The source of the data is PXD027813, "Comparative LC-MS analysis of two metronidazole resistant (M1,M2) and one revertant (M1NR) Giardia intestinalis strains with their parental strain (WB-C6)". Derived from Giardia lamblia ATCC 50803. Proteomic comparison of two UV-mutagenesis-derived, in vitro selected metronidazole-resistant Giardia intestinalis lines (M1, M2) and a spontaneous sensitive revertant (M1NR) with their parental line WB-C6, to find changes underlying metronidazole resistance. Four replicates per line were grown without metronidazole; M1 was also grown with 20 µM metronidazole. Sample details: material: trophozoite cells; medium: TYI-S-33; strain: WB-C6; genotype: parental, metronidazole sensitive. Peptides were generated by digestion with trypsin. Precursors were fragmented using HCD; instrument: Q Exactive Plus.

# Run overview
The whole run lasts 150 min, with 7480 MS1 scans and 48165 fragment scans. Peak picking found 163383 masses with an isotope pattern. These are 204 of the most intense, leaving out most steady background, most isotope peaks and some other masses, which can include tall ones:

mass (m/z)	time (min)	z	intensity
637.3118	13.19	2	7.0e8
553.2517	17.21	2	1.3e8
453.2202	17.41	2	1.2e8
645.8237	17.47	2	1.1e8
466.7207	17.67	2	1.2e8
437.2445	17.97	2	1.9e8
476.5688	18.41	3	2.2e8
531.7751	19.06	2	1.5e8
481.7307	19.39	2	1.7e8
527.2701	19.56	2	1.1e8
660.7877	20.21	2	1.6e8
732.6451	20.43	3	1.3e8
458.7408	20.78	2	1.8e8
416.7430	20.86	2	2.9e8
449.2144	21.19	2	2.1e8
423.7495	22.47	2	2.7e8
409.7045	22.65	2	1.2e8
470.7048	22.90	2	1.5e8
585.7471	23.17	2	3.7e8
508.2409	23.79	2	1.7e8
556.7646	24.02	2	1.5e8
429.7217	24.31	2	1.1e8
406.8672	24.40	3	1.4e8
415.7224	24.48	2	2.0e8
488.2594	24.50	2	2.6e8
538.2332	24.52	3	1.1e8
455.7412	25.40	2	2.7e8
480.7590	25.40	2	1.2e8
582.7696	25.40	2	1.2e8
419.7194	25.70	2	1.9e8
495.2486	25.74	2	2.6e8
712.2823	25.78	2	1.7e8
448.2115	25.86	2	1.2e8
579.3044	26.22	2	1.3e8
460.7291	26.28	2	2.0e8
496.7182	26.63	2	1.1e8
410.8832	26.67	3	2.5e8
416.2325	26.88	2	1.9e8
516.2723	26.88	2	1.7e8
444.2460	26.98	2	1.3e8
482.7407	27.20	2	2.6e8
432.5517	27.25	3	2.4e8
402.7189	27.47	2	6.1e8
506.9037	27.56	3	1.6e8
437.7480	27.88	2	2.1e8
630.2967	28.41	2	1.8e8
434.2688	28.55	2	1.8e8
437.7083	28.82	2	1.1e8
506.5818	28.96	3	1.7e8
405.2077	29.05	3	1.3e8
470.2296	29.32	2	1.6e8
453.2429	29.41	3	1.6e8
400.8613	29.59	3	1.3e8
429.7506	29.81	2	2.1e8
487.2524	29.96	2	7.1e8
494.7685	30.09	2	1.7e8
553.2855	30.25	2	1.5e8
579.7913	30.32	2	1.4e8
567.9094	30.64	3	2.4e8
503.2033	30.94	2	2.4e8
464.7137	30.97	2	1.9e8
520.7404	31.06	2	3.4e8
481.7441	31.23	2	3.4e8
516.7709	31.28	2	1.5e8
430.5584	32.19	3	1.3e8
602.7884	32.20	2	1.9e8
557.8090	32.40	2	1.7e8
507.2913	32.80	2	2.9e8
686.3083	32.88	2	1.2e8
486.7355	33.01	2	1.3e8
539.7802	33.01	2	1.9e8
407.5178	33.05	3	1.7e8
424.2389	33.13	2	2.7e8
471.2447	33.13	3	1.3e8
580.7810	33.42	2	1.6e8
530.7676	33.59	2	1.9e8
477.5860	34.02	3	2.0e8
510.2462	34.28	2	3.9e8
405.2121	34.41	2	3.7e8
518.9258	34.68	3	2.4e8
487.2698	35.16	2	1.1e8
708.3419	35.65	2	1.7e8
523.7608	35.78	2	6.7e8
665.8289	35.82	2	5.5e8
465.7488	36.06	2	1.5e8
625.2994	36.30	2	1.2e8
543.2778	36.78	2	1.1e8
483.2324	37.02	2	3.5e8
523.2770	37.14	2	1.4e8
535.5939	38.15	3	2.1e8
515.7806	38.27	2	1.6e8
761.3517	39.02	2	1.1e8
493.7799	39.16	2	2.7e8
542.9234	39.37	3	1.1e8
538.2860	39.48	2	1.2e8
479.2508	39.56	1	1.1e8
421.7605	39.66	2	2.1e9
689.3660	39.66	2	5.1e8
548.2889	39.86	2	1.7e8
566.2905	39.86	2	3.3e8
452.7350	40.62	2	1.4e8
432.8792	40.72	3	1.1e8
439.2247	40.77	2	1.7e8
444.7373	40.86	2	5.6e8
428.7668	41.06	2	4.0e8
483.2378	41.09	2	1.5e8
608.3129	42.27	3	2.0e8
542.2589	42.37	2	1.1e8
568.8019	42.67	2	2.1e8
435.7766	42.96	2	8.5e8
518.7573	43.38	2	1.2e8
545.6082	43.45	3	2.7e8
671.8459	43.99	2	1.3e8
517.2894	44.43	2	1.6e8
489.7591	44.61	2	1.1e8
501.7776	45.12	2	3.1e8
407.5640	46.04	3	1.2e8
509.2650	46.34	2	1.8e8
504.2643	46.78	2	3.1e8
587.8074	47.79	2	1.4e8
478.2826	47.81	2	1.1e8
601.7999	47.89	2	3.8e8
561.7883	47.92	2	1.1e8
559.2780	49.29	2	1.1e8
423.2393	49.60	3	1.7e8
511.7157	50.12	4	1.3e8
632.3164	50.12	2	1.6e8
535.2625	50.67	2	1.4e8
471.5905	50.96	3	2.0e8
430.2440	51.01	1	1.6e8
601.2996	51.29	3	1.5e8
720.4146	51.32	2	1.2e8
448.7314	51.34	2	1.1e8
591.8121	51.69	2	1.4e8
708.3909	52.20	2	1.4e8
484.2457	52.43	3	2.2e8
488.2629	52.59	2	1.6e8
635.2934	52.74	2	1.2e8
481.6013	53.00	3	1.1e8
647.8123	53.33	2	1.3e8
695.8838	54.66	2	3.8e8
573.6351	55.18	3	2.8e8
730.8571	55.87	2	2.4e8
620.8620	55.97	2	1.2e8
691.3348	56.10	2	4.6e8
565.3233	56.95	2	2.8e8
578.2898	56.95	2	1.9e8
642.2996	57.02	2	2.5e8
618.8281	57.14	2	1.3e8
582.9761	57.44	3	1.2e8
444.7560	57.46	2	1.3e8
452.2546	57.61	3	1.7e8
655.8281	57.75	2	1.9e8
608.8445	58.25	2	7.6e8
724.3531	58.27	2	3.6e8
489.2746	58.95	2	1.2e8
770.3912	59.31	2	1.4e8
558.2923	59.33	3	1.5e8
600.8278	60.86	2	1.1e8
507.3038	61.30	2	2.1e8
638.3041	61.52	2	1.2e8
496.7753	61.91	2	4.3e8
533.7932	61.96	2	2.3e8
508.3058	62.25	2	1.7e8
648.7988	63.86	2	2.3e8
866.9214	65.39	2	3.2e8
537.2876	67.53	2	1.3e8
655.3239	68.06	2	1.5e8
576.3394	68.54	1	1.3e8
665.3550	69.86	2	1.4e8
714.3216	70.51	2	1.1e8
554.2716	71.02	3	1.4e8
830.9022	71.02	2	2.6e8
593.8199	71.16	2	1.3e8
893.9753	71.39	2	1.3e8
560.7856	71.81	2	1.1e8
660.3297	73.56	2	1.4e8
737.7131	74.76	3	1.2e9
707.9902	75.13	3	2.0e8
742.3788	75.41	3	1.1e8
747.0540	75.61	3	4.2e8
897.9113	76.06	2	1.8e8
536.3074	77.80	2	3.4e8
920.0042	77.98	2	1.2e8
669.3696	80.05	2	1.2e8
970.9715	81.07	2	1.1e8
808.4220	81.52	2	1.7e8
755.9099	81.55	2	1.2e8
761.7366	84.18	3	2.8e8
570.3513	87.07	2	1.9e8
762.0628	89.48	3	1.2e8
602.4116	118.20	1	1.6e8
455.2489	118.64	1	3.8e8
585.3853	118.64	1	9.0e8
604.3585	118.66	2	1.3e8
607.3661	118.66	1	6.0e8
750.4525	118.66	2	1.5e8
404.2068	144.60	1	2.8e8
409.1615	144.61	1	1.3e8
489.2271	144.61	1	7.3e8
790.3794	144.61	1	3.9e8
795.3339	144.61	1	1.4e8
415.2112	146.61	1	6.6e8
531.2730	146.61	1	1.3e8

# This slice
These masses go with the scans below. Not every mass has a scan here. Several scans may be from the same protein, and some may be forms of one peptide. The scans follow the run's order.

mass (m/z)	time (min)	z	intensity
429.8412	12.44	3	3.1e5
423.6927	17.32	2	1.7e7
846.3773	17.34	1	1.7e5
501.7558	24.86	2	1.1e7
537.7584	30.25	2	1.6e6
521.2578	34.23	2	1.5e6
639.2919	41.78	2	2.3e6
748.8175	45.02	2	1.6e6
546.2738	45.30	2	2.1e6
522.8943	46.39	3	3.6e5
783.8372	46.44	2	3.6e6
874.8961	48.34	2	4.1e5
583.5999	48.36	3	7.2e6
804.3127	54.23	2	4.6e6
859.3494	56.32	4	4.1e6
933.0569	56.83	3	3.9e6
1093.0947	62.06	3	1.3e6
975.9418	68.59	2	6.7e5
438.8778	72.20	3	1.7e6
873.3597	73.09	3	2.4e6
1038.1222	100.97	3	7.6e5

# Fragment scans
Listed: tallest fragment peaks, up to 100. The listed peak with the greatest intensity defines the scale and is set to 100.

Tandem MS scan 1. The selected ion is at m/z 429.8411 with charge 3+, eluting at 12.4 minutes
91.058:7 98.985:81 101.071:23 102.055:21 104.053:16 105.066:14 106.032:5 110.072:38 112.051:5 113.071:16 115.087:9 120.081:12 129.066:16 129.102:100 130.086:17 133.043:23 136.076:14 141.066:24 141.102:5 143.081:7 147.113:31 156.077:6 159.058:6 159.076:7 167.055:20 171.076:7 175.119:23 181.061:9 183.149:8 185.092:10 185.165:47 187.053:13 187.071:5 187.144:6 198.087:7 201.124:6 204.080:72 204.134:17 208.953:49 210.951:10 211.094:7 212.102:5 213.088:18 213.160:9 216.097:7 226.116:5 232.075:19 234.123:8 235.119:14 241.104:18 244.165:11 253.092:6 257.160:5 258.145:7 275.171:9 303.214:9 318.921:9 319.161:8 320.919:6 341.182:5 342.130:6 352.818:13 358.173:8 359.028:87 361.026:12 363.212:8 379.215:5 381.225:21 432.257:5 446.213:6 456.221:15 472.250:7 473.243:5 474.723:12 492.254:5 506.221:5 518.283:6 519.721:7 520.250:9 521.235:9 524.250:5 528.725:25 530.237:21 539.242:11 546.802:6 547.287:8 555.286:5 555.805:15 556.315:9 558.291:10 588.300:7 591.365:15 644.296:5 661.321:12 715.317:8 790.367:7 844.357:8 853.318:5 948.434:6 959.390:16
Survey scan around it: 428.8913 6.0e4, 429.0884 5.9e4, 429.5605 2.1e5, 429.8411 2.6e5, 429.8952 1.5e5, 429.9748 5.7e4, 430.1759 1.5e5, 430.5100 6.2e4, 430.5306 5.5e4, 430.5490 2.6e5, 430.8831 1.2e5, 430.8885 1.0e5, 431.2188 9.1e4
Match: C(+57.02)APDEC(+57.02)VHDGK
Conf.: 0.99
Protein: Tenascin-like protein (GL50803_00113038, A8BDS8)
Explained peaks: Imm-E = 102.055, Imm-H = 110.072, y1-18 = 129.102, y1-17 = 130.086, a1 = 133.043, y1 = 147.113, a2 = 204.080, y2 = 204.134, b2 = 232.075, y3 = 319.161, internal PDE = 342.130, y9^3 = 352.818, y4 = 456.221, y9-18^2 = 519.721, y9^2 = 528.725, y5 = 555.286, y6 = 715.317, y7 = 844.357, y8 = 959.390

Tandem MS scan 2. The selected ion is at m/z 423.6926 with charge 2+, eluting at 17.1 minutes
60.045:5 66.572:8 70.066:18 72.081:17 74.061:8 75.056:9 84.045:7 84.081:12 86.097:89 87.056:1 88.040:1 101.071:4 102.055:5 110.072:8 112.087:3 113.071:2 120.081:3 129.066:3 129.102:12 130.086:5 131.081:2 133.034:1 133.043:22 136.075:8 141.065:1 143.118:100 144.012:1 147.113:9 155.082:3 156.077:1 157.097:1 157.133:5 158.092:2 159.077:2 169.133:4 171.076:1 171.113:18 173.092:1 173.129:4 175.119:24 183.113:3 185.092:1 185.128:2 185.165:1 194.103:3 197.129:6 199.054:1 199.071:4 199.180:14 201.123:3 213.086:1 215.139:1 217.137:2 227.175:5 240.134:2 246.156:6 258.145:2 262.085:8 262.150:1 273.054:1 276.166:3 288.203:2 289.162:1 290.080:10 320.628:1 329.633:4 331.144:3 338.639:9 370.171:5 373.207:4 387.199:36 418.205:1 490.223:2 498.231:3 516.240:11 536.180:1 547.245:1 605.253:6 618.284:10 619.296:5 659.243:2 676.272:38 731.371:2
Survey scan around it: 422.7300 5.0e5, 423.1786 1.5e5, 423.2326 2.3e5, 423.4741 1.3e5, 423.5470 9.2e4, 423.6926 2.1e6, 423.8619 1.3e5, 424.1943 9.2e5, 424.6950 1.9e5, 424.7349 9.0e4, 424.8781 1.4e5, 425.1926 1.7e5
Match: GIC(+57.02)EPDR
Conf.: 0.90
Protein: Tenascin-like protein (GL50803_00113038, A8BDS8)
Explained peaks: Imm-P = 70.066, Imm-E-18 = 84.045, Imm-L/I = 86.097, Imm-D = 88.040, Imm-E = 102.055, Imm-R-17 = 112.087, Imm-C(cam) = 133.043, a2 = 143.118, y1-17 = 158.092, b2 = 171.113, y1 = 175.119, internal PD-28 = 185.092, internal PD = 213.086, internal C(+57.02)E-28 = 262.085, internal C(+57.02)E = 290.080, y5-18^2 = 329.633, b3 = 331.144, y5^2 = 338.639, y3-17 = 370.171, y3 = 387.199, y4-18 = 498.231, y4 = 516.240, y5-17 = 659.243, y5 = 676.272

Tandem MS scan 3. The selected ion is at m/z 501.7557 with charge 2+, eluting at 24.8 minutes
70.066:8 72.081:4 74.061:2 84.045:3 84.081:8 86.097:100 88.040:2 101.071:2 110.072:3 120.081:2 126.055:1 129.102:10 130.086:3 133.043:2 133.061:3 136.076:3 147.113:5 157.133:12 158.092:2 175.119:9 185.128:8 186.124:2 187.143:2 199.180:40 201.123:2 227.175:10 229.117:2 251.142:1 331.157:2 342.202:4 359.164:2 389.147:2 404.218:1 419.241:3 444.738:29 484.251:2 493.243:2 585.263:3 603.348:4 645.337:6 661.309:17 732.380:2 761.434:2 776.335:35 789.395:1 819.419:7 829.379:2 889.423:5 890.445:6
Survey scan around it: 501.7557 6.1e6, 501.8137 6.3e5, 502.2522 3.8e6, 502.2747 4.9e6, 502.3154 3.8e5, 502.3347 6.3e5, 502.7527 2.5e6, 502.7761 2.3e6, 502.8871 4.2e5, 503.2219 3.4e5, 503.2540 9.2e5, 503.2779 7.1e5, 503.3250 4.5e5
Match: IIDC(+57.02)PAGTR
Conf.: 0.99
Protein: Tenascin-like protein (GL50803_00113038, A8BDS8)
Explained peaks: Imm-P = 70.066, Imm-T = 74.061, Imm-L/I = 86.097, Imm-D = 88.040, Imm-C(cam) = 133.043, y1-17 = 158.092, y1 = 175.119, a2 = 199.180, internal ID-28 = 201.123, b2 = 227.175, internal ID = 229.117, y5^2 = 251.142, y6^2 = 331.157, b3 = 342.202, internal IDC(+57.02) = 389.147, y5-17 = 484.251, precursor-17^2 = 493.243, y6 = 661.309, y7 = 776.335, y8 = 889.423
Probably mixed in: DSRPEPFR (2+), giving b3 = 359.164, y3 = 419.241, b5 = 585.263, y5 = 645.337, b7 = 829.379

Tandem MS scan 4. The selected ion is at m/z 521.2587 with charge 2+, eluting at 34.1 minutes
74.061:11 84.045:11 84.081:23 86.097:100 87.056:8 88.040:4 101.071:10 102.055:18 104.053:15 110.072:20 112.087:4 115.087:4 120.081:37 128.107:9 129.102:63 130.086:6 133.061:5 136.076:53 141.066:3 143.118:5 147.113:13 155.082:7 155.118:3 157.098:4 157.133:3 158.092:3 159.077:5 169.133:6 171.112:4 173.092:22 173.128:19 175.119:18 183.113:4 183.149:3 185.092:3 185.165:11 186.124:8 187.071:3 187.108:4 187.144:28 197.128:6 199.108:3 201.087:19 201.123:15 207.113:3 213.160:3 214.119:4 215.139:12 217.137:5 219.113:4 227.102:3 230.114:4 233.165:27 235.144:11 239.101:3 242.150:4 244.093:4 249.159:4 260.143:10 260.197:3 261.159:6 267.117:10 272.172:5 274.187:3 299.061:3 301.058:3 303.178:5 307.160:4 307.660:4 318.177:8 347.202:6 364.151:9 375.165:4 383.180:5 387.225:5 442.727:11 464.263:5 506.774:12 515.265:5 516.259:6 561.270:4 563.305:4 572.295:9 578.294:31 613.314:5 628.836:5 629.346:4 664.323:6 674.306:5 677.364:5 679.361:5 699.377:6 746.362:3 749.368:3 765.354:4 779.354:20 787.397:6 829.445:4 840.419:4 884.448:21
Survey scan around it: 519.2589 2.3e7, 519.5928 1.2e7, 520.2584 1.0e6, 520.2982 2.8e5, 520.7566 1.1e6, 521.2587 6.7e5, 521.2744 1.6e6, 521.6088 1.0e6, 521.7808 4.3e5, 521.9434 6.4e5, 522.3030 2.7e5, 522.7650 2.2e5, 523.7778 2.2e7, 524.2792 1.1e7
Match: AEYVPYNGK picked at isotope +1
Conf.: 0.70
Protein: Tenascin-like protein (GL50803_00113038, A8BDS8), if the peptide is right
Explained peaks: Imm-E-18 = 84.045, Imm-K-17 = 84.081, Imm-N = 87.056, Imm-E = 102.055, y1-18 = 129.102, y1-17 = 130.086, Imm-Y = 136.076, y1 = 147.113, a2 = 173.092, y2-18 = 186.124, y2-17 = 187.108, b2 = 201.087, y3 = 318.177, b3 = 364.151, y5-17 = 561.270, y5 = 578.294, y6 = 677.364, y7 = 840.419

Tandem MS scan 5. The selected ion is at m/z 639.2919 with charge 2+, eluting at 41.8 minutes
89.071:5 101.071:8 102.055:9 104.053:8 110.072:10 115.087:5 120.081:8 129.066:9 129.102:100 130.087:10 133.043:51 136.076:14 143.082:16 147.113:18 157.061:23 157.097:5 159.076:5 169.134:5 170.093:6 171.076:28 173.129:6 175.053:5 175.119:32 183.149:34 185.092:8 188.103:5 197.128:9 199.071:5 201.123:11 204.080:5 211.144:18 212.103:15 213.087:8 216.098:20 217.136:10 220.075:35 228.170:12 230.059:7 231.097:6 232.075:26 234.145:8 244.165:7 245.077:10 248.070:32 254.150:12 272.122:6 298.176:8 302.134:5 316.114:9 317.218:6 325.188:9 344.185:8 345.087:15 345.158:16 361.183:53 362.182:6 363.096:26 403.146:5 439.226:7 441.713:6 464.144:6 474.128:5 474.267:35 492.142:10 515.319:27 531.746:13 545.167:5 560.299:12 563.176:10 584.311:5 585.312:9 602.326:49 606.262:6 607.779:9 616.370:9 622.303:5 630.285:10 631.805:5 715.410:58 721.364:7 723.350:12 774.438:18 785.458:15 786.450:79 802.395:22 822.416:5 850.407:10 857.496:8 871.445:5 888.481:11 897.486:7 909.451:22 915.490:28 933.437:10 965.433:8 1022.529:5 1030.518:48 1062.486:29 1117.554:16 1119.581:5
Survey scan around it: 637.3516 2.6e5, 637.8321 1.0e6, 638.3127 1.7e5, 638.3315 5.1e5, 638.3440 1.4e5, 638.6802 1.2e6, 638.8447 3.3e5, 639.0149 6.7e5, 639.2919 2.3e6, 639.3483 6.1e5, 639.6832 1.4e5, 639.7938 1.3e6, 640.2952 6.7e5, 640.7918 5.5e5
Match: C(+57.02)SDEALQIGER
Conf.: 0.99
Protein: Tenascin-like protein (GL50803_00113038, A8BDS8)
Explained peaks: Imm-Q = 101.071, Imm-E = 102.055, a1 = 133.043, y1 = 175.119, a2 = 220.075, b2-18 = 230.059, internal DE = 245.077, b2 = 248.070, internal DEA = 316.114, b3-18 = 345.087, y3 = 361.183, b3 = 363.096, internal SDEA = 403.146, a4 = 464.144, b4-18 = 474.128, y4 = 474.267, b4 = 492.142, b5-18 = 545.167, b5 = 563.176, y5-18 = 584.311, y5 = 602.326, precursor-18^2 = 630.285, y6 = 715.410, y7 = 786.450, y8-18 = 897.486, y8 = 915.490, y9 = 1030.518, y10 = 1117.554

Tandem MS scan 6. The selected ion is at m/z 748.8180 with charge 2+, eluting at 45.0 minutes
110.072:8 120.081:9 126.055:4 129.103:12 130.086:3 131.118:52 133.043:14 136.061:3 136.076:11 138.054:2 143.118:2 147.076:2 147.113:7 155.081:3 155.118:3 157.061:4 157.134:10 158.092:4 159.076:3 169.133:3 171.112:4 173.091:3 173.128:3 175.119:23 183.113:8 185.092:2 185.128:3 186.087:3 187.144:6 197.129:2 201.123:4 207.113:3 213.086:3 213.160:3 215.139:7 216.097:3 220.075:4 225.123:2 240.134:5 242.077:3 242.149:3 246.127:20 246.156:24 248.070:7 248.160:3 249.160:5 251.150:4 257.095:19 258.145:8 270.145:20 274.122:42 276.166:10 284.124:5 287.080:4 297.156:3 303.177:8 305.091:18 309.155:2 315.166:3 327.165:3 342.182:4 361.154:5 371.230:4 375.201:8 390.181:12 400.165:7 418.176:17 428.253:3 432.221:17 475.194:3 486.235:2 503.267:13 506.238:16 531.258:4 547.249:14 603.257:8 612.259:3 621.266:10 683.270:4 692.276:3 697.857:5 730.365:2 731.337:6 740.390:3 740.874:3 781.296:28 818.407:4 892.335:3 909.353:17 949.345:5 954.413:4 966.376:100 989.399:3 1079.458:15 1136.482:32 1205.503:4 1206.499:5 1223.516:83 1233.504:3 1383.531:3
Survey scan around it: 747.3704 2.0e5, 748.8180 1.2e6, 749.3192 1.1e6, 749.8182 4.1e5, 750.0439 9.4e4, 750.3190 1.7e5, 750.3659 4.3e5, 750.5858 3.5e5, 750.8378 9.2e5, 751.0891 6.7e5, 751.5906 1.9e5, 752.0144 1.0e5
Match: LC(+57.02)SGLGQC(+57.02)DMEAR
Conf.: 0.99
Protein: Tenascin-like protein (GL50803_00113038, A8BDS8)
Explained peaks: Imm-C(cam) = 133.043, internal GL-28 = 143.118, y1-17 = 158.092, internal GL = 171.112, y1 = 175.119, internal GQ = 186.087, internal C(+57.02)S-28 = 220.075, internal SGL-18 = 240.134, a2 = 246.127, y2 = 246.156, internal C(+57.02)S = 248.070, internal SGL = 258.145, b2 = 274.122, internal C(+57.02)SG-18 = 287.080, internal C(+57.02)SG = 305.091, internal SGLG = 315.166, b3 = 361.154, y3 = 375.201, a4 = 390.181, b4-18 = 400.165, b4 = 418.176, a5 = 503.267, y4 = 506.238, b5 = 531.258, y5-18 = 603.257, y11^2 = 612.259, y5 = 621.266, y12-18^2 = 683.270, y12^2 = 692.276, y6 = 781.296, y7-17 = 892.335, y7 = 909.353, y8-17 = 949.345, y8 = 966.376, y9 = 1079.458, y10 = 1136.482, y11-18 = 1205.503, y11-18 iso1 = 1206.499, y11 = 1223.516, y12 = 1383.531

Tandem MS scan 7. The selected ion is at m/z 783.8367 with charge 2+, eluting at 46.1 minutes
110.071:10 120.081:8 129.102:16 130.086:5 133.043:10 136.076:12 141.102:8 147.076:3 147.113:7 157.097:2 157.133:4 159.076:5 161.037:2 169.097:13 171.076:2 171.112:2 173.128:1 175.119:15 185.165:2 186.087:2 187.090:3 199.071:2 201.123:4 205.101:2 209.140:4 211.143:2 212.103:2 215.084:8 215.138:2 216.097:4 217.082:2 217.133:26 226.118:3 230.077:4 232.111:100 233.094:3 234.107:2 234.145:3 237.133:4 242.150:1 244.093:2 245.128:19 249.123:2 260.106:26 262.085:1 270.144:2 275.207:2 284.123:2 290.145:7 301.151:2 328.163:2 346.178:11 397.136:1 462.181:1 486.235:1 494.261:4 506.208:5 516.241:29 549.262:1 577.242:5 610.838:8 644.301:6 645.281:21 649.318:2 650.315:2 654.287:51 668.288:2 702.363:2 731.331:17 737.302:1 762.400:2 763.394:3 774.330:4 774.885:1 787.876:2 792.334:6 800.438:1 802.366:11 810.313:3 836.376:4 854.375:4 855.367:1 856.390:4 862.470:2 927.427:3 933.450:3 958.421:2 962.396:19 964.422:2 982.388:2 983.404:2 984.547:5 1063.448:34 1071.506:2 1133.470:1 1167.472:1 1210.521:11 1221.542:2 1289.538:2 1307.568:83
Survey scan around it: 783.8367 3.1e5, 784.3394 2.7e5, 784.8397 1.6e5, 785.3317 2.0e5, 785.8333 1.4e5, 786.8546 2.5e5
Match: C(+57.02)VPFTC(+57.02)ASQPEDR
Conf.: 0.99
Protein: Tenascin-like protein (GL50803_00113038, A8BDS8)
Explained peaks: Imm-F = 120.081, a1 = 133.043, internal AS = 159.076, y1 = 175.119, internal SQ = 216.097, internal PF-28 = 217.133, internal QP = 226.118, a2 = 232.111, internal PF = 245.128, internal FT = 249.123, b2 = 260.106, internal TC(+57.02) = 262.085, y2 = 290.145, internal PFT-18 = 328.163, internal PFT = 346.178, internal PFTC(+57.02) = 506.208, y4 = 516.241, internal PFTC(+57.02)A = 577.242, y5 = 644.301, y11-18^2 = 645.281, y11^2 = 654.287, y6 = 731.331, y7 = 802.366, y8 = 962.396, y9 = 1063.448, y10 = 1210.521, y11 = 1307.568

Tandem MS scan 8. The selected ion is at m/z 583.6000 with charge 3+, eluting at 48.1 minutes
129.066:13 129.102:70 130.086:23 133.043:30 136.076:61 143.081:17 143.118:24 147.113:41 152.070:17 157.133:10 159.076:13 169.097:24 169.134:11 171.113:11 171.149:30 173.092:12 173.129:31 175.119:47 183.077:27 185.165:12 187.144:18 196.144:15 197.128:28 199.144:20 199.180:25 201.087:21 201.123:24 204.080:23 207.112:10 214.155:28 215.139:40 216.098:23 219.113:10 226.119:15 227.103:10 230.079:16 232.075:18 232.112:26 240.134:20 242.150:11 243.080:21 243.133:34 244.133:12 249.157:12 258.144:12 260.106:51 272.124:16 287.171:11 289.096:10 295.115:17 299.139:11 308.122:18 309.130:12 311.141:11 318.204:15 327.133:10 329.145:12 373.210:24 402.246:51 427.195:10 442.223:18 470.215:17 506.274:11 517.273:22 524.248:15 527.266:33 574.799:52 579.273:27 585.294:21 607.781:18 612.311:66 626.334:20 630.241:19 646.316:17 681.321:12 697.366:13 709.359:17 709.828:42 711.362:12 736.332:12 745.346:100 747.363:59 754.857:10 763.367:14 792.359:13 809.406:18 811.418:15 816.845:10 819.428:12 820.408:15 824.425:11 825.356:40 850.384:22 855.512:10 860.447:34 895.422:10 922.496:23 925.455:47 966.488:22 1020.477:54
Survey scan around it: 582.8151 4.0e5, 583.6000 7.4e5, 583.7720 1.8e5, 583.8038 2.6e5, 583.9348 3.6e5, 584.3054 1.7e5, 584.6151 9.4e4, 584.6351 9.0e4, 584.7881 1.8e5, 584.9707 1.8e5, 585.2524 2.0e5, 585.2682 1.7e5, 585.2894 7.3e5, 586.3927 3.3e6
Match: VC(+57.02)AGFGHC(+57.02)ITEDGVAR
Conf.: 0.99
Protein: Tenascin-like protein (GL50803_00113038, A8BDS8)
Explained peaks: Imm-C(cam) = 133.043, y1 = 175.119, a2 = 232.112, b2 = 260.106, internal DGV = 272.124, internal C(+57.02)AG = 289.096, y4 = 402.246, y5 = 517.273, y10^2 = 579.273, y11^2 = 607.781, y6 = 646.316, y12^2 = 681.321, y13^2 = 709.828, y14^2 = 745.346, y7 = 747.363, y15-17^2 = 816.845, y15^2 = 825.356, y8 = 860.447, y9 = 1020.477

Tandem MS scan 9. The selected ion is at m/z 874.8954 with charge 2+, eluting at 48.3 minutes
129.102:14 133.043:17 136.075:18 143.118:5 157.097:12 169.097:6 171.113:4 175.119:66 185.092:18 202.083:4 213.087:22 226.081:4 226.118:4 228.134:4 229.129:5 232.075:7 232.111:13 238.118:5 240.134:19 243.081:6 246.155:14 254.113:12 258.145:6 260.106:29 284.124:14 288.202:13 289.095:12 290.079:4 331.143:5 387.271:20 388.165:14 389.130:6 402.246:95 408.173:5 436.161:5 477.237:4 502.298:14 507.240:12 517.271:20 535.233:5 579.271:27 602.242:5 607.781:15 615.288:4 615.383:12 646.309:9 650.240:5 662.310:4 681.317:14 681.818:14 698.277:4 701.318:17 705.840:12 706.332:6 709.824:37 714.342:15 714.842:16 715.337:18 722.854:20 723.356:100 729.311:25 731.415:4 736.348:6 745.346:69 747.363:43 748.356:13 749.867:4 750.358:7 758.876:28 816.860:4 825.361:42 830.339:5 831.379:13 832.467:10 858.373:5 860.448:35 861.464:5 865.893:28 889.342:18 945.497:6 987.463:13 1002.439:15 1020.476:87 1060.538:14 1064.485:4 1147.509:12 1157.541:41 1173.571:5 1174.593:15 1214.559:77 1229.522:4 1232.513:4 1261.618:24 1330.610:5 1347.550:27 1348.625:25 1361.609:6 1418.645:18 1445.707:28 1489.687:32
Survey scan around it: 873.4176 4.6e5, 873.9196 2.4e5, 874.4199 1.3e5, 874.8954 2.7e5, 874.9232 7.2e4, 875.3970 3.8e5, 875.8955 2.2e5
Same neutral mass as scan 8, at another charge and at about the same time. Shared peaks include that scan's y8, y9, y10^2, y11^2, y12^2, y13^2, y14^2 and y15^2.
Match: VC(+57.02)AGFGHC(+57.02)ITEDGVAR
Conf.: 0.99
Protein: Tenascin-like protein (GL50803_00113038, A8BDS8)
Explained peaks: internal GV-28 = 129.102, Imm-C(cam) = 133.043, internal VA-28 = 143.118, internal GV = 157.097, internal VA = 171.113, y1 = 175.119, internal GVA = 228.134, y2-17 = 229.129, internal C(+57.02)A = 232.075, a2 = 232.111, y2 = 246.155, b2 = 260.106, internal C(+57.02)AG = 289.095, b3 = 331.143, b4 = 388.165, y4 = 402.246, internal C(+57.02)AGF = 436.161, a5 = 507.240, y5 = 517.271, b5 = 535.233, y10^2 = 579.271, y11^2 = 607.781, y6 = 646.309, y12^2 = 681.317, y12^2 iso1 = 681.818, y13-17^2 = 701.318, y13^2 = 709.824, b7 = 729.311, y14-18^2 = 736.348, y14^2 = 745.346, y7 = 747.363, y15^2 = 825.361, y8 = 860.448, precursor-18^2 = 865.893, b8 = 889.342, b9 = 1002.439, y9 = 1020.476, y10 = 1157.541, y11 = 1214.559, b11 = 1232.513, b12 = 1347.550, y13 = 1418.645, y14 = 1489.687
Probably mixed in: ETAPSSNNNTDIDVIR (2+), giving y2 = 288.202, y3 = 387.271, y4 = 502.298, y5 = 615.383, y8 = 945.497

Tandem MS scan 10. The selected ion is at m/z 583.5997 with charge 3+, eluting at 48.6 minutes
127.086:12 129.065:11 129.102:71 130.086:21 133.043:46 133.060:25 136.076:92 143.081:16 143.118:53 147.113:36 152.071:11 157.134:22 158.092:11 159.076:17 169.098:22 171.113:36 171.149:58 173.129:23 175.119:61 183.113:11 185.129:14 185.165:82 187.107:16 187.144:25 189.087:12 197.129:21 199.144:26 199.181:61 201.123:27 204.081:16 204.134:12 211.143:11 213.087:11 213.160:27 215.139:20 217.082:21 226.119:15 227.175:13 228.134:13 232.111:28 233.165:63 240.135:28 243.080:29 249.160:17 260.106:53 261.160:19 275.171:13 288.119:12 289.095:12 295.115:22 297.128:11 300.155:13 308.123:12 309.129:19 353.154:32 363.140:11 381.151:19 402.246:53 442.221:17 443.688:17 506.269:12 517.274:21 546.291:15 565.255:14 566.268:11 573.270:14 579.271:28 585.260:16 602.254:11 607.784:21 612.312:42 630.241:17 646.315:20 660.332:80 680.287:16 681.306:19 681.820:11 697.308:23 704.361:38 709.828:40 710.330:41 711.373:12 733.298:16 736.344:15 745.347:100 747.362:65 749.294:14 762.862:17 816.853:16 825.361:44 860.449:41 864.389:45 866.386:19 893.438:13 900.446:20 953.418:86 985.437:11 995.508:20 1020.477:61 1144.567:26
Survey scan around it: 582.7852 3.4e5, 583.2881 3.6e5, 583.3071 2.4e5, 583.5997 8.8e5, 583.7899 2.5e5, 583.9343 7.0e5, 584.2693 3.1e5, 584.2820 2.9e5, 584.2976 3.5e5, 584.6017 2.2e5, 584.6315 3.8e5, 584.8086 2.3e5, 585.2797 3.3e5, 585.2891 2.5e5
Same precursor as scan 8. Shared peaks include scan 8's y7, y8, y9, y10^2, y11^2, y13^2, y14^2 and y15^2.
Match: VC(+57.02)AGFGHC(+57.02)ITEDGVAR
Conf.: 0.99
Protein: Tenascin-like protein (GL50803_00113038, A8BDS8)
Explained peaks: Imm-C(cam) = 133.043, y1-17 = 158.092, y1 = 175.119, internal GVA = 228.134, a2 = 232.111, b2 = 260.106, internal C(+57.02)AG = 289.095, y4 = 402.246, y5 = 517.274, y10^2 = 579.271, y11^2 = 607.784, y6 = 646.315, y13^2 = 709.828, y13^2 iso1 = 710.330, y14-18^2 = 736.344, y14^2 = 745.347, y7 = 747.362, y15-17^2 = 816.853, y15^2 = 825.361, y8 = 860.449, y9 = 1020.477

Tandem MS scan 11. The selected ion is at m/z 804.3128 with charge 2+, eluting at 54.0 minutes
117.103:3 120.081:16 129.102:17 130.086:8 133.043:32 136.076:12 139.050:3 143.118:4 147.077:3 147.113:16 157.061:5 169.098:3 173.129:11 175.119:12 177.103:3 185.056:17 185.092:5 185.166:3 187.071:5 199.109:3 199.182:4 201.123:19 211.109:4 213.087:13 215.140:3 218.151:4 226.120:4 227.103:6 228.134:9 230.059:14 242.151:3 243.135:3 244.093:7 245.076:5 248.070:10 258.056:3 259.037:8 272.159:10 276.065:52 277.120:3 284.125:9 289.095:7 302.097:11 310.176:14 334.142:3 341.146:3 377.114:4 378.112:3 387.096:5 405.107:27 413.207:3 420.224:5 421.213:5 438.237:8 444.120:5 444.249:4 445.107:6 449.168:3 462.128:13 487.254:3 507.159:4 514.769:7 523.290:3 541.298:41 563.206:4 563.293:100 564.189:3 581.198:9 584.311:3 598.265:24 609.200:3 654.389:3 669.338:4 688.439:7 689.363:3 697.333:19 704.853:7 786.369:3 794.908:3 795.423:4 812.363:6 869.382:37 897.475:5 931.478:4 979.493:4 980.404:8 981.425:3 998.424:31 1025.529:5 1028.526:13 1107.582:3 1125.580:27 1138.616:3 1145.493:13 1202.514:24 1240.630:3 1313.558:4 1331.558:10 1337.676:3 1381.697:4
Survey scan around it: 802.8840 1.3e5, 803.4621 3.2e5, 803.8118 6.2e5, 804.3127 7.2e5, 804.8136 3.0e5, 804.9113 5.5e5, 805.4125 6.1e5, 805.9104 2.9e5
Match: C(+57.02)DEGFEGDVC(+57.02)QYK picked at isotope +1
Conf.: 0.99
Protein: Tenascin-like protein (GL50803_00113038, A8BDS8)
Explained peaks: Imm-F = 120.081, y1-18 = 129.102, y1-17 = 130.086, a1 = 133.043, Imm-Y = 136.076, y1 = 147.113, internal EG = 187.071, internal DE = 245.076, a2 = 248.070, b2-18 = 258.056, b2 = 276.065, internal FE = 277.120, internal C(+57.02)Q = 289.095, internal DEG = 302.097, y2 = 310.176, internal EGF = 334.142, a3 = 377.114, b3-18 = 387.096, b3 = 405.107, y3-18 = 420.224, y3 = 438.237, b4-18 = 444.120, internal DEGF = 449.168, b4 = 462.128, a5 = 581.198, y4 = 598.265, b5 = 609.200, y5 = 697.333, y6 = 812.363, y7 = 869.382, y8 = 998.424, y9 = 1145.493, y10 = 1202.514, y11 = 1331.558

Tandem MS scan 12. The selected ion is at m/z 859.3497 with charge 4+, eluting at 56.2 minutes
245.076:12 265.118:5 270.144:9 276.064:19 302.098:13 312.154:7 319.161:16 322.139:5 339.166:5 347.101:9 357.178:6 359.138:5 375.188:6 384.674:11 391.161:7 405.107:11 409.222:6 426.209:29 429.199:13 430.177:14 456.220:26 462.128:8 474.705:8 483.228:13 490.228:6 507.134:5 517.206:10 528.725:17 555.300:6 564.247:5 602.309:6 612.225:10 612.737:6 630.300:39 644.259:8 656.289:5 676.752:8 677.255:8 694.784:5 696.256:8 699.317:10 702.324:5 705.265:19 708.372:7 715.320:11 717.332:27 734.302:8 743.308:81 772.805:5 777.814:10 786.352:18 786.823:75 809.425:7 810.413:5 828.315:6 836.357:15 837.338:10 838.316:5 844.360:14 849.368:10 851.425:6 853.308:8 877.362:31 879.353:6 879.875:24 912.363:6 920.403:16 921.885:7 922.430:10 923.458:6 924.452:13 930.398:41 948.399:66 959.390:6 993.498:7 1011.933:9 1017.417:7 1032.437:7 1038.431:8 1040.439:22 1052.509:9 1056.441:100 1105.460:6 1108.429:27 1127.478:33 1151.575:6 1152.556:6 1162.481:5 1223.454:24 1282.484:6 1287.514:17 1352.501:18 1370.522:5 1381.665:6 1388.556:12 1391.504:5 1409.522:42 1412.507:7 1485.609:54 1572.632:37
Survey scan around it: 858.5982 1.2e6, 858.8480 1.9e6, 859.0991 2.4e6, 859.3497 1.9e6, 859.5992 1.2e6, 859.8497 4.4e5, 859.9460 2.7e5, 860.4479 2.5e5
Match: RGPDGFSC(+57.02)AC(+57.02)DEGYTSVSPTC(+57.02)APDEC(+57.02)VHDGK picked at isotope +3
Conf.: 0.99
Protein: Tenascin-like protein (GL50803_00113038, A8BDS8)
Explained peaks: internal DE = 245.076, internal YT = 265.118, internal C(+57.02)D = 276.064, internal DEG = 302.098, y3 = 319.161, internal GYT = 322.139, internal AC(+57.02)D = 347.101, internal PTC(+57.02) = 359.138, internal TSVS = 375.188, internal C(+57.02)DE = 405.107, b4 = 426.209, b8-18^2 = 430.177, y4 = 456.220, internal C(+57.02)DEG = 462.128, b9^2 = 474.705, b5 = 483.228, internal C(+57.02)AC(+57.02)D = 507.134, y9^2 = 528.725, y10^2 = 564.247, a6 = 602.309, b6 = 630.300, y11^2 = 644.259, b12^2 = 676.752, b12^2 iso1 = 677.255, y12^2 = 694.784, b13-18^2 = 696.256, b7-18 = 699.317, b13^2 = 705.265, y6 = 715.320, b7 = 717.332, y13-18^2 = 734.302, y13^2 = 743.308, y14-18^2 = 777.814, y14^2 = 786.823, b15-18^2 = 828.315, y15^2 = 836.357, y7 = 844.360, a8 = 849.368, b8 = 877.362, y16^2 = 879.875, a9 = 920.403, y17-17^2 = 921.885, y17^2 = 930.398, b9 = 948.399, y8 = 959.390, y18^2 = 1011.933, y9-18 = 1038.431, y19^2 = 1040.439, y9 = 1056.441, b10 = 1108.429, y10 = 1127.478, y21^2 = 1162.481, b11 = 1223.454, y11 = 1287.514, b12 = 1352.501, y12 = 1388.556, b13-18 = 1391.504, b13 = 1409.522, y13 = 1485.609, y14 = 1572.632

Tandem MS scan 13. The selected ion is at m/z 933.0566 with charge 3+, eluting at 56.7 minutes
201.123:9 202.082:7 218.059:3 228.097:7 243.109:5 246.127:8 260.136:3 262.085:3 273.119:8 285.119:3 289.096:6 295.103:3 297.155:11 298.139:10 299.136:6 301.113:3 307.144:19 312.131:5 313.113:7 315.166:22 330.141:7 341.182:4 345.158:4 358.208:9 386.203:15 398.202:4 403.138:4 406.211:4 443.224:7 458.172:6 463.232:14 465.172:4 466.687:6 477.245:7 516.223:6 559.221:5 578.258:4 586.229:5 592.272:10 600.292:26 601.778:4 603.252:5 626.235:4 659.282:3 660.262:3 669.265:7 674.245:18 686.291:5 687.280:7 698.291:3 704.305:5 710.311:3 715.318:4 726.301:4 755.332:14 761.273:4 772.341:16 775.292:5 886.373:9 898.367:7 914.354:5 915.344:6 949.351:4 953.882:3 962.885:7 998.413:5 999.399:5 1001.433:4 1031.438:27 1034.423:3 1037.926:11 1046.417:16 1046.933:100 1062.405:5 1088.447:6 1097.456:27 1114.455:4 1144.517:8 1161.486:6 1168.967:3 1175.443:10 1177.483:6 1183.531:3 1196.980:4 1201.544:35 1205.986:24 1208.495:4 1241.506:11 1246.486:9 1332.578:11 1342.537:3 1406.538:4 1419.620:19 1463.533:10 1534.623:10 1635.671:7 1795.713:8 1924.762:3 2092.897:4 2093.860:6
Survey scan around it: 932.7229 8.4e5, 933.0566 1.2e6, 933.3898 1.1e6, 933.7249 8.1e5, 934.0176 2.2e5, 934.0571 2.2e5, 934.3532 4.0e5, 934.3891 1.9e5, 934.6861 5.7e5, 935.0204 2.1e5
Match: LSNAGC(+57.02)TPAEC(+57.02)TDSMGLVC(+57.02)GDHGVC(+57.02)K picked at isotope +1
Conf.: 0.99
Protein: Tenascin-like protein (GL50803_00113038, A8BDS8)
Explained peaks: b2 = 201.123, internal SN = 202.082, internal GC(+57.02) = 218.059, internal NAG = 243.109, internal C(+57.02)T = 262.085, internal SNA = 273.119, internal AGC(+57.02) = 289.096, b3-18 = 297.155, b3-17 = 298.139, y2 = 307.144, b3 = 315.166, internal SNAG = 330.141, a4 = 358.208, b4 = 386.203, internal NAGC(+57.02) = 403.138, y3 = 406.211, b5 = 443.224, y8-17^2 = 458.172, y4 = 463.232, y8^2 = 466.687, y9^2 = 516.223, internal PAEC(+57.02)T = 559.221, b6-17 = 586.229, y11-18^2 = 592.272, y5 = 600.292, b6 = 603.252, internal PAEC(+57.02)TD = 674.245, b7-18 = 686.291, b7-17 = 687.280, y6-17 = 698.291, b7 = 704.305, y13^2 = 710.311, y6 = 715.318, y7 = 772.341, y16^2 = 898.367, y8-18 = 914.354, y8-17 = 915.344, y17-18^2 = 953.882, y17^2 = 962.885, y18^2 = 998.413, b10 = 1001.433, y9 = 1031.438, y19-18^2 = 1037.926, y19^2 = 1046.933, y20-18^2 = 1088.447, y20^2 = 1097.456, y10 = 1144.517, y21-17^2 = 1168.967, y11-18 = 1183.531, y22-18^2 = 1196.980, y11 = 1201.544, y22^2 = 1205.986, y23^2 = 1241.506, y12 = 1332.578, y13 = 1419.620, y16 = 1795.713, y17 = 1924.762

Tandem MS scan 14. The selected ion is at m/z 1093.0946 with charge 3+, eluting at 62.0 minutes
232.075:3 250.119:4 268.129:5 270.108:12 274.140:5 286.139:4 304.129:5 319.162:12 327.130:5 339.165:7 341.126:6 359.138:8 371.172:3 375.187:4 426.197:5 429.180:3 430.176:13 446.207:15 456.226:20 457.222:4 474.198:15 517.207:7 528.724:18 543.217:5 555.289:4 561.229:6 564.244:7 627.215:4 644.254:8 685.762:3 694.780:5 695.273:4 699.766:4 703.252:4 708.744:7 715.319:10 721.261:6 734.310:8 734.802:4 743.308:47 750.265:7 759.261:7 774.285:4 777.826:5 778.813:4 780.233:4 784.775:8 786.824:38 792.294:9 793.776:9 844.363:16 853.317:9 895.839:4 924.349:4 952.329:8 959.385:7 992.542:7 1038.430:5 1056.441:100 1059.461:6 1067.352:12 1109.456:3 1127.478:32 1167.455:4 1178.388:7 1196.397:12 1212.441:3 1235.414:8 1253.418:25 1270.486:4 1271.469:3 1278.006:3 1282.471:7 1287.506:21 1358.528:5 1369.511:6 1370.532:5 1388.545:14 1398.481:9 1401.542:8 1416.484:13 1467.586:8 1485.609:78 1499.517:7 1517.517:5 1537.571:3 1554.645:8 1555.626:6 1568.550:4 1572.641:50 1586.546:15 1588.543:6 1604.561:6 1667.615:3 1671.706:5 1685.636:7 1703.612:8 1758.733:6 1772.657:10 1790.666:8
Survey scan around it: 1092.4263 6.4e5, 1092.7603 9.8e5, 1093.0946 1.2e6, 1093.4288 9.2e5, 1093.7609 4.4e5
Match: PGDGFSC(+57.02)AC(+57.02)DEGYTSVSPTC(+57.02)APDEC(+57.02)VHDGK picked at isotope +2
Conf.: 0.65
Alternative assignments: GPDGFSC(+57.02)AC(+57.02)DEGYTSVSPTC(+57.02)APDEC(+57.02)VHDGK picked at isotope +2 0.10
These differ by one swap of neighbours.
Explained peaks (best match): internal C(+57.02)A = 232.075, internal SPT-18 = 268.129, b3 = 270.108, internal SVS = 274.140, internal SPT = 286.139, y3 = 319.162, b4 = 327.130, internal PTC(+57.02)-18 = 341.126, internal PTC(+57.02) = 359.138, internal TSVS = 375.187, internal PTC(+57.02)A = 430.176, b5 = 474.198, y9^2 = 528.724, b6-18 = 543.217, y5 = 555.289, b6 = 561.229, y10^2 = 564.244, y11^2 = 644.254, y12^2 = 694.780, b7-18 = 703.252, y6 = 715.319, b7 = 721.261, y13-18^2 = 734.310, y13-17^2 = 734.802, y13^2 = 743.308, b8-18 = 774.285, y14-18^2 = 777.826, y14^2 = 786.824, b8 = 792.294, y7 = 844.363, b9 = 952.329, y8 = 959.385, y9-18 = 1038.430, y9 = 1056.441, b10 = 1067.352, y10-18 = 1109.456, y10 = 1127.478, b11-18 = 1178.388, b11 = 1196.397, b12-18 = 1235.414, b12 = 1253.418, y11-17 = 1270.486, y23^2 = 1278.006, y11 = 1287.506, y12-18 = 1370.532, y12 = 1388.545, b13-18 = 1398.481, y25^2 = 1401.542, b13 = 1416.484, y13-18 = 1467.586, y13 = 1485.609, b14-18 = 1499.517, b14 = 1517.517, y14-18 = 1554.645, y14-17 = 1555.626, y14 = 1572.641, b15-18 = 1586.546, b15 = 1604.561, y15 = 1671.706, b16-18 = 1685.636, b16 = 1703.612, y16 = 1758.733, b17-18 = 1772.657, b17 = 1790.666

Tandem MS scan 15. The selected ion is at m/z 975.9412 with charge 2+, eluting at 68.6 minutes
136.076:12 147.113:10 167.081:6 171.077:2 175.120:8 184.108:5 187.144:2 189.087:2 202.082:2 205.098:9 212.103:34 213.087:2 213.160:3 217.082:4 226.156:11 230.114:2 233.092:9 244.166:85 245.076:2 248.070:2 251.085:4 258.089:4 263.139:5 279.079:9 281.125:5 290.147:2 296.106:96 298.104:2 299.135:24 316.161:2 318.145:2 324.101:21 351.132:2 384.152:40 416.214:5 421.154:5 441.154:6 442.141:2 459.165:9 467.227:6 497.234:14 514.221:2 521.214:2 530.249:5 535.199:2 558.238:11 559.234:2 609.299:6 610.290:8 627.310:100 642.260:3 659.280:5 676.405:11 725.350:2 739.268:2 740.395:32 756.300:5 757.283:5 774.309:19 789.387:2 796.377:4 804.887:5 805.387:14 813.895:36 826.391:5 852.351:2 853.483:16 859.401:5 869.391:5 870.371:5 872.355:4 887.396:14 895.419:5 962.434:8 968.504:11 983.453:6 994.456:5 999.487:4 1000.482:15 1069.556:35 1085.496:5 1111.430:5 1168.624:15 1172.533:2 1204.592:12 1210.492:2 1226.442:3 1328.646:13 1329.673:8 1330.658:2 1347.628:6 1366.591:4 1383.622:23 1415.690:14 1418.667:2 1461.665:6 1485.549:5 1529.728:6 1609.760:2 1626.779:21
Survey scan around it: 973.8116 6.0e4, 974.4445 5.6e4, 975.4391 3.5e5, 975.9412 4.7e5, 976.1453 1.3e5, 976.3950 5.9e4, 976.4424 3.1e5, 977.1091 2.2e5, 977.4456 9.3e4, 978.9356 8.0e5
Match: C(+57.02)YPNSC(+57.02)VTDILPNGDPK picked at isotope +1
Conf.: 0.99
Protein: Tenascin-like protein (GL50803_00113038, A8BDS8)
Explained peaks: Imm-Y = 136.076, y1 = 147.113, internal PN-28 = 184.108, internal TD-28 = 189.087, internal NS = 202.082, internal PN = 212.103, internal DP = 213.087, internal TD = 217.082, y2-18 = 226.156, y2 = 244.166, internal SC(+57.02) = 248.070, internal PNS-18 = 281.125, a2 = 296.106, internal PNS = 299.135, b2 = 324.101, internal PNGD = 384.152, y4 = 416.214, b3 = 421.154, internal PNSC(+57.02) = 459.165, b4 = 535.199, internal PNSC(+57.02)V = 558.238, y6-18 = 609.299, y6-17 = 610.290, y6 = 627.310, internal PNSC(+57.02)VT = 659.280, y7 = 740.395, y15-18^2 = 804.887, y15-17^2 = 805.387, y15^2 = 813.895, y8 = 853.483, y16^2 = 895.419, y9 = 968.504, y10 = 1069.556, y11 = 1168.624, b10 = 1210.492, y12 = 1328.646, y13 = 1415.690, y14 = 1529.728, y15-17 = 1609.760, y15 = 1626.779

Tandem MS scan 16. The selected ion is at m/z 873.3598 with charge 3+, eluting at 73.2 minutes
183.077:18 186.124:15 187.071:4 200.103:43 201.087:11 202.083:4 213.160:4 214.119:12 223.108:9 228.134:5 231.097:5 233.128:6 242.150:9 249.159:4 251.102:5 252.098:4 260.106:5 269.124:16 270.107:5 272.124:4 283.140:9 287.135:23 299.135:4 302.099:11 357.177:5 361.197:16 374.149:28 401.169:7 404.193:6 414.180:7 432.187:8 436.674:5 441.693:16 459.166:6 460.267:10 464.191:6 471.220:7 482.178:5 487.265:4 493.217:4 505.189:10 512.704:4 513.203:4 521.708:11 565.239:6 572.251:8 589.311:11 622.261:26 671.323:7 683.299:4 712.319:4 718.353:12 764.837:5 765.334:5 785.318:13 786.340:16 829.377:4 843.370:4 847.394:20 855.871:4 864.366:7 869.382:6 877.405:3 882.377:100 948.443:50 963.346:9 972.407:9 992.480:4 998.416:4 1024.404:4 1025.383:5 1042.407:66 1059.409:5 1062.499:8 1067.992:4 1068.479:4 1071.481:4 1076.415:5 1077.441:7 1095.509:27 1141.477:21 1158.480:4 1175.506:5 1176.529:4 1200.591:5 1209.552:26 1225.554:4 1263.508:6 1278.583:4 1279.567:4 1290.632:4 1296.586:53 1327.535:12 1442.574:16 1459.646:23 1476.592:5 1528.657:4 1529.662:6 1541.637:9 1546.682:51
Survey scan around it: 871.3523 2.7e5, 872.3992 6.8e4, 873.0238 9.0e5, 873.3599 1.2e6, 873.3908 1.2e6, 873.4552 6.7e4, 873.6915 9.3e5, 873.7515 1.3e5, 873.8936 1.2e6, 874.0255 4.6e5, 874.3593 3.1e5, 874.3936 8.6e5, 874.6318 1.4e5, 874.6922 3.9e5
Match: NVC(+57.02)MPSNC(+57.02)IVDGEVC(+57.02)PYGTC(+57.02)ER picked at isotope +1
Conf.: 0.99
Protein: Tenascin-like protein (GL50803_00113038, A8BDS8)
Explained peaks: a2 = 186.124, b2 = 214.119, internal VDG = 272.124, y2-17 = 287.135, internal PSN = 299.135, internal DGE = 302.099, b3 = 374.149, internal VDGE = 401.169, y7^2 = 441.693, internal PSNC(+57.02) = 459.166, y3 = 464.191, b4 = 505.189, y8-18^2 = 512.704, y8-18^2 iso1 = 513.203, y8^2 = 521.708, y4 = 565.239, internal PSNC(+57.02)I = 572.251, y5 = 622.261, y6 = 785.318, y7-18 = 864.366, y7 = 882.377, b8 = 963.346, y8-18 = 1024.404, y8-17 = 1025.383, y8 = 1042.407, b9-17 = 1059.409, y9 = 1141.477, b10-17 = 1158.480, b10 = 1175.506, y11 = 1327.535, y12 = 1442.574, b13 = 1476.592, y13 = 1541.637

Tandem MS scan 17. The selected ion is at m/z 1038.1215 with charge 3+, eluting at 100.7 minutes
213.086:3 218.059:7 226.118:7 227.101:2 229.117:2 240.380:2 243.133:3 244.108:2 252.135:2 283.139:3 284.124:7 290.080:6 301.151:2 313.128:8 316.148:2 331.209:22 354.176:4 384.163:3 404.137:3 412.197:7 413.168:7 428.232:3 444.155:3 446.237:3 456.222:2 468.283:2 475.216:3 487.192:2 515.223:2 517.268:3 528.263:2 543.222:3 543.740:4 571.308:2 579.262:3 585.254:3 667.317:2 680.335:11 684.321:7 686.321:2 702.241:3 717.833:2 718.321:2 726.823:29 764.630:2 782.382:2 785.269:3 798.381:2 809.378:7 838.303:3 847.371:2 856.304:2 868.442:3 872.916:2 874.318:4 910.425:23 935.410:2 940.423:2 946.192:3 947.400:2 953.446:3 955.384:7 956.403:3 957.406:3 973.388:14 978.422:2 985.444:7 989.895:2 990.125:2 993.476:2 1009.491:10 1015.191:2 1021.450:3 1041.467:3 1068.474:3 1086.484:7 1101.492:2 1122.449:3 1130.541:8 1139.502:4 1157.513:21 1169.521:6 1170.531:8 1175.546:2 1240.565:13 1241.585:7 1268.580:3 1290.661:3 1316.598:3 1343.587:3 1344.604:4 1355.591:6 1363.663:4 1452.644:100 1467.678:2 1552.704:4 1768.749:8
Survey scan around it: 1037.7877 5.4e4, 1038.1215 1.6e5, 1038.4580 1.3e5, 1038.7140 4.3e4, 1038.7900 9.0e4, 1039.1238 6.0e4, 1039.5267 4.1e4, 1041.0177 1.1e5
Match: EC(+57.02)PEGETAVLAWGC(+57.02)VPDAC(+57.02)VTEYADGVR picked at isotope +1
Conf.: 0.99
Protein: Tenascin-like protein (GL50803_00113038, A8BDS8)
Explained peaks: internal PD = 213.086, internal GC(+57.02) = 218.059, internal PE = 227.101, internal WG = 244.108, internal PEG = 284.124, b2 = 290.080, y3 = 331.209, internal WGC(+57.02) = 404.137, internal PEGE = 413.168, y4-18 = 428.232, internal C(+57.02)PEG = 444.155, y4 = 446.237, y5 = 517.268, internal PDAC(+57.02)V = 543.222, internal PEGETA = 585.254, y6 = 680.335, b6 = 702.241, y13-17^2 = 718.321, y13^2 = 726.823, b7-18 = 785.269, y7 = 809.378, y15-18^2 = 847.371, b8-18 = 856.304, b8 = 874.318, y8 = 910.425, b9-18 = 955.384, b9 = 973.388, y9 = 1009.491, b10-18 = 1068.474, b10 = 1086.484, b11-18 = 1139.502, b11 = 1157.513, y10 = 1169.521, y10 iso1 = 1170.531, y11 = 1240.565, b12 = 1343.587, y12 = 1355.591, y13 = 1452.644, y16 = 1768.749

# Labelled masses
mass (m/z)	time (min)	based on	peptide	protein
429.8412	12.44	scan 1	C(+57.02)APDEC(+57.02)VHDGK	Tenascin-like protein (A8BDS8)
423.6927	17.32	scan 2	GIC(+57.02)EPDR	Tenascin-like protein (A8BDS8)
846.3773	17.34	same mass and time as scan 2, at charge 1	GIC(+57.02)EPDR	Tenascin-like protein (A8BDS8)
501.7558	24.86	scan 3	IIDC(+57.02)PAGTR	Tenascin-like protein (A8BDS8)
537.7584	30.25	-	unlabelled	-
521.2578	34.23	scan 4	AEYVPYNGK picked at isotope +1 (uncertain)	Tenascin-like protein (A8BDS8), if the peptide is right
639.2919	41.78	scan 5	C(+57.02)SDEALQIGER	Tenascin-like protein (A8BDS8)
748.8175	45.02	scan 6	LC(+57.02)SGLGQC(+57.02)DMEAR	Tenascin-like protein (A8BDS8)
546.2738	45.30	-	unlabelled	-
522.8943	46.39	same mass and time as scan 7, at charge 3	C(+57.02)VPFTC(+57.02)ASQPEDR	Tenascin-like protein (A8BDS8)
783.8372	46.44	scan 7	C(+57.02)VPFTC(+57.02)ASQPEDR	Tenascin-like protein (A8BDS8)
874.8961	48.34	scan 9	VC(+57.02)AGFGHC(+57.02)ITEDGVAR	Tenascin-like protein (A8BDS8)
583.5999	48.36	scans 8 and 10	VC(+57.02)AGFGHC(+57.02)ITEDGVAR	Tenascin-like protein (A8BDS8)
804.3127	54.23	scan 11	C(+57.02)DEGFEGDVC(+57.02)QYK picked at isotope +1	Tenascin-like protein (A8BDS8)
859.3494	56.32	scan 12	RGPDGFSC(+57.02)AC(+57.02)DEGYTSVSPTC(+57.02)APDEC(+57.02)VHDGK picked at isotope +3	Tenascin-like protein (A8BDS8)
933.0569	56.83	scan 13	LSNAGC(+57.02)TPAEC(+57.02)TDSMGLVC(+57.02)GDHGVC(+57.02)K picked at isotope +1	Tenascin-like protein (A8BDS8)
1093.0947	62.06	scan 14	PGDGFSC(+57.02)AC(+57.02)DEGYTSVSPTC(+57.02)APDEC(+57.02)VHDGK picked at isotope +2 (uncertain)	-
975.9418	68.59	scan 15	C(+57.02)YPNSC(+57.02)VTDILPNGDPK picked at isotope +1	Tenascin-like protein (A8BDS8)
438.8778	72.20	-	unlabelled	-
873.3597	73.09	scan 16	NVC(+57.02)MPSNC(+57.02)IVDGEVC(+57.02)PYGTC(+57.02)ER picked at isotope +1	Tenascin-like protein (A8BDS8)
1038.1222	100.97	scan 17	EC(+57.02)PEGETAVLAWGC(+57.02)VPDAC(+57.02)VTEYADGVR picked at isotope +1	Tenascin-like protein (A8BDS8)

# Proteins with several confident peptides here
- Scans 1, 2, 3, 5, 6, 7, 8, 9, 10, 11, 12, 13, 15, 16 and 17: 13 peptides of Tenascin-like protein (GL50803_00113038, A8BDS8). These scans cover residues 58-114, 202-214, 222-228, 232-253, 295-316, 336-365, 381-391, 488-515 and 517-532 of its 574 residues. Scan 4 may belong here too.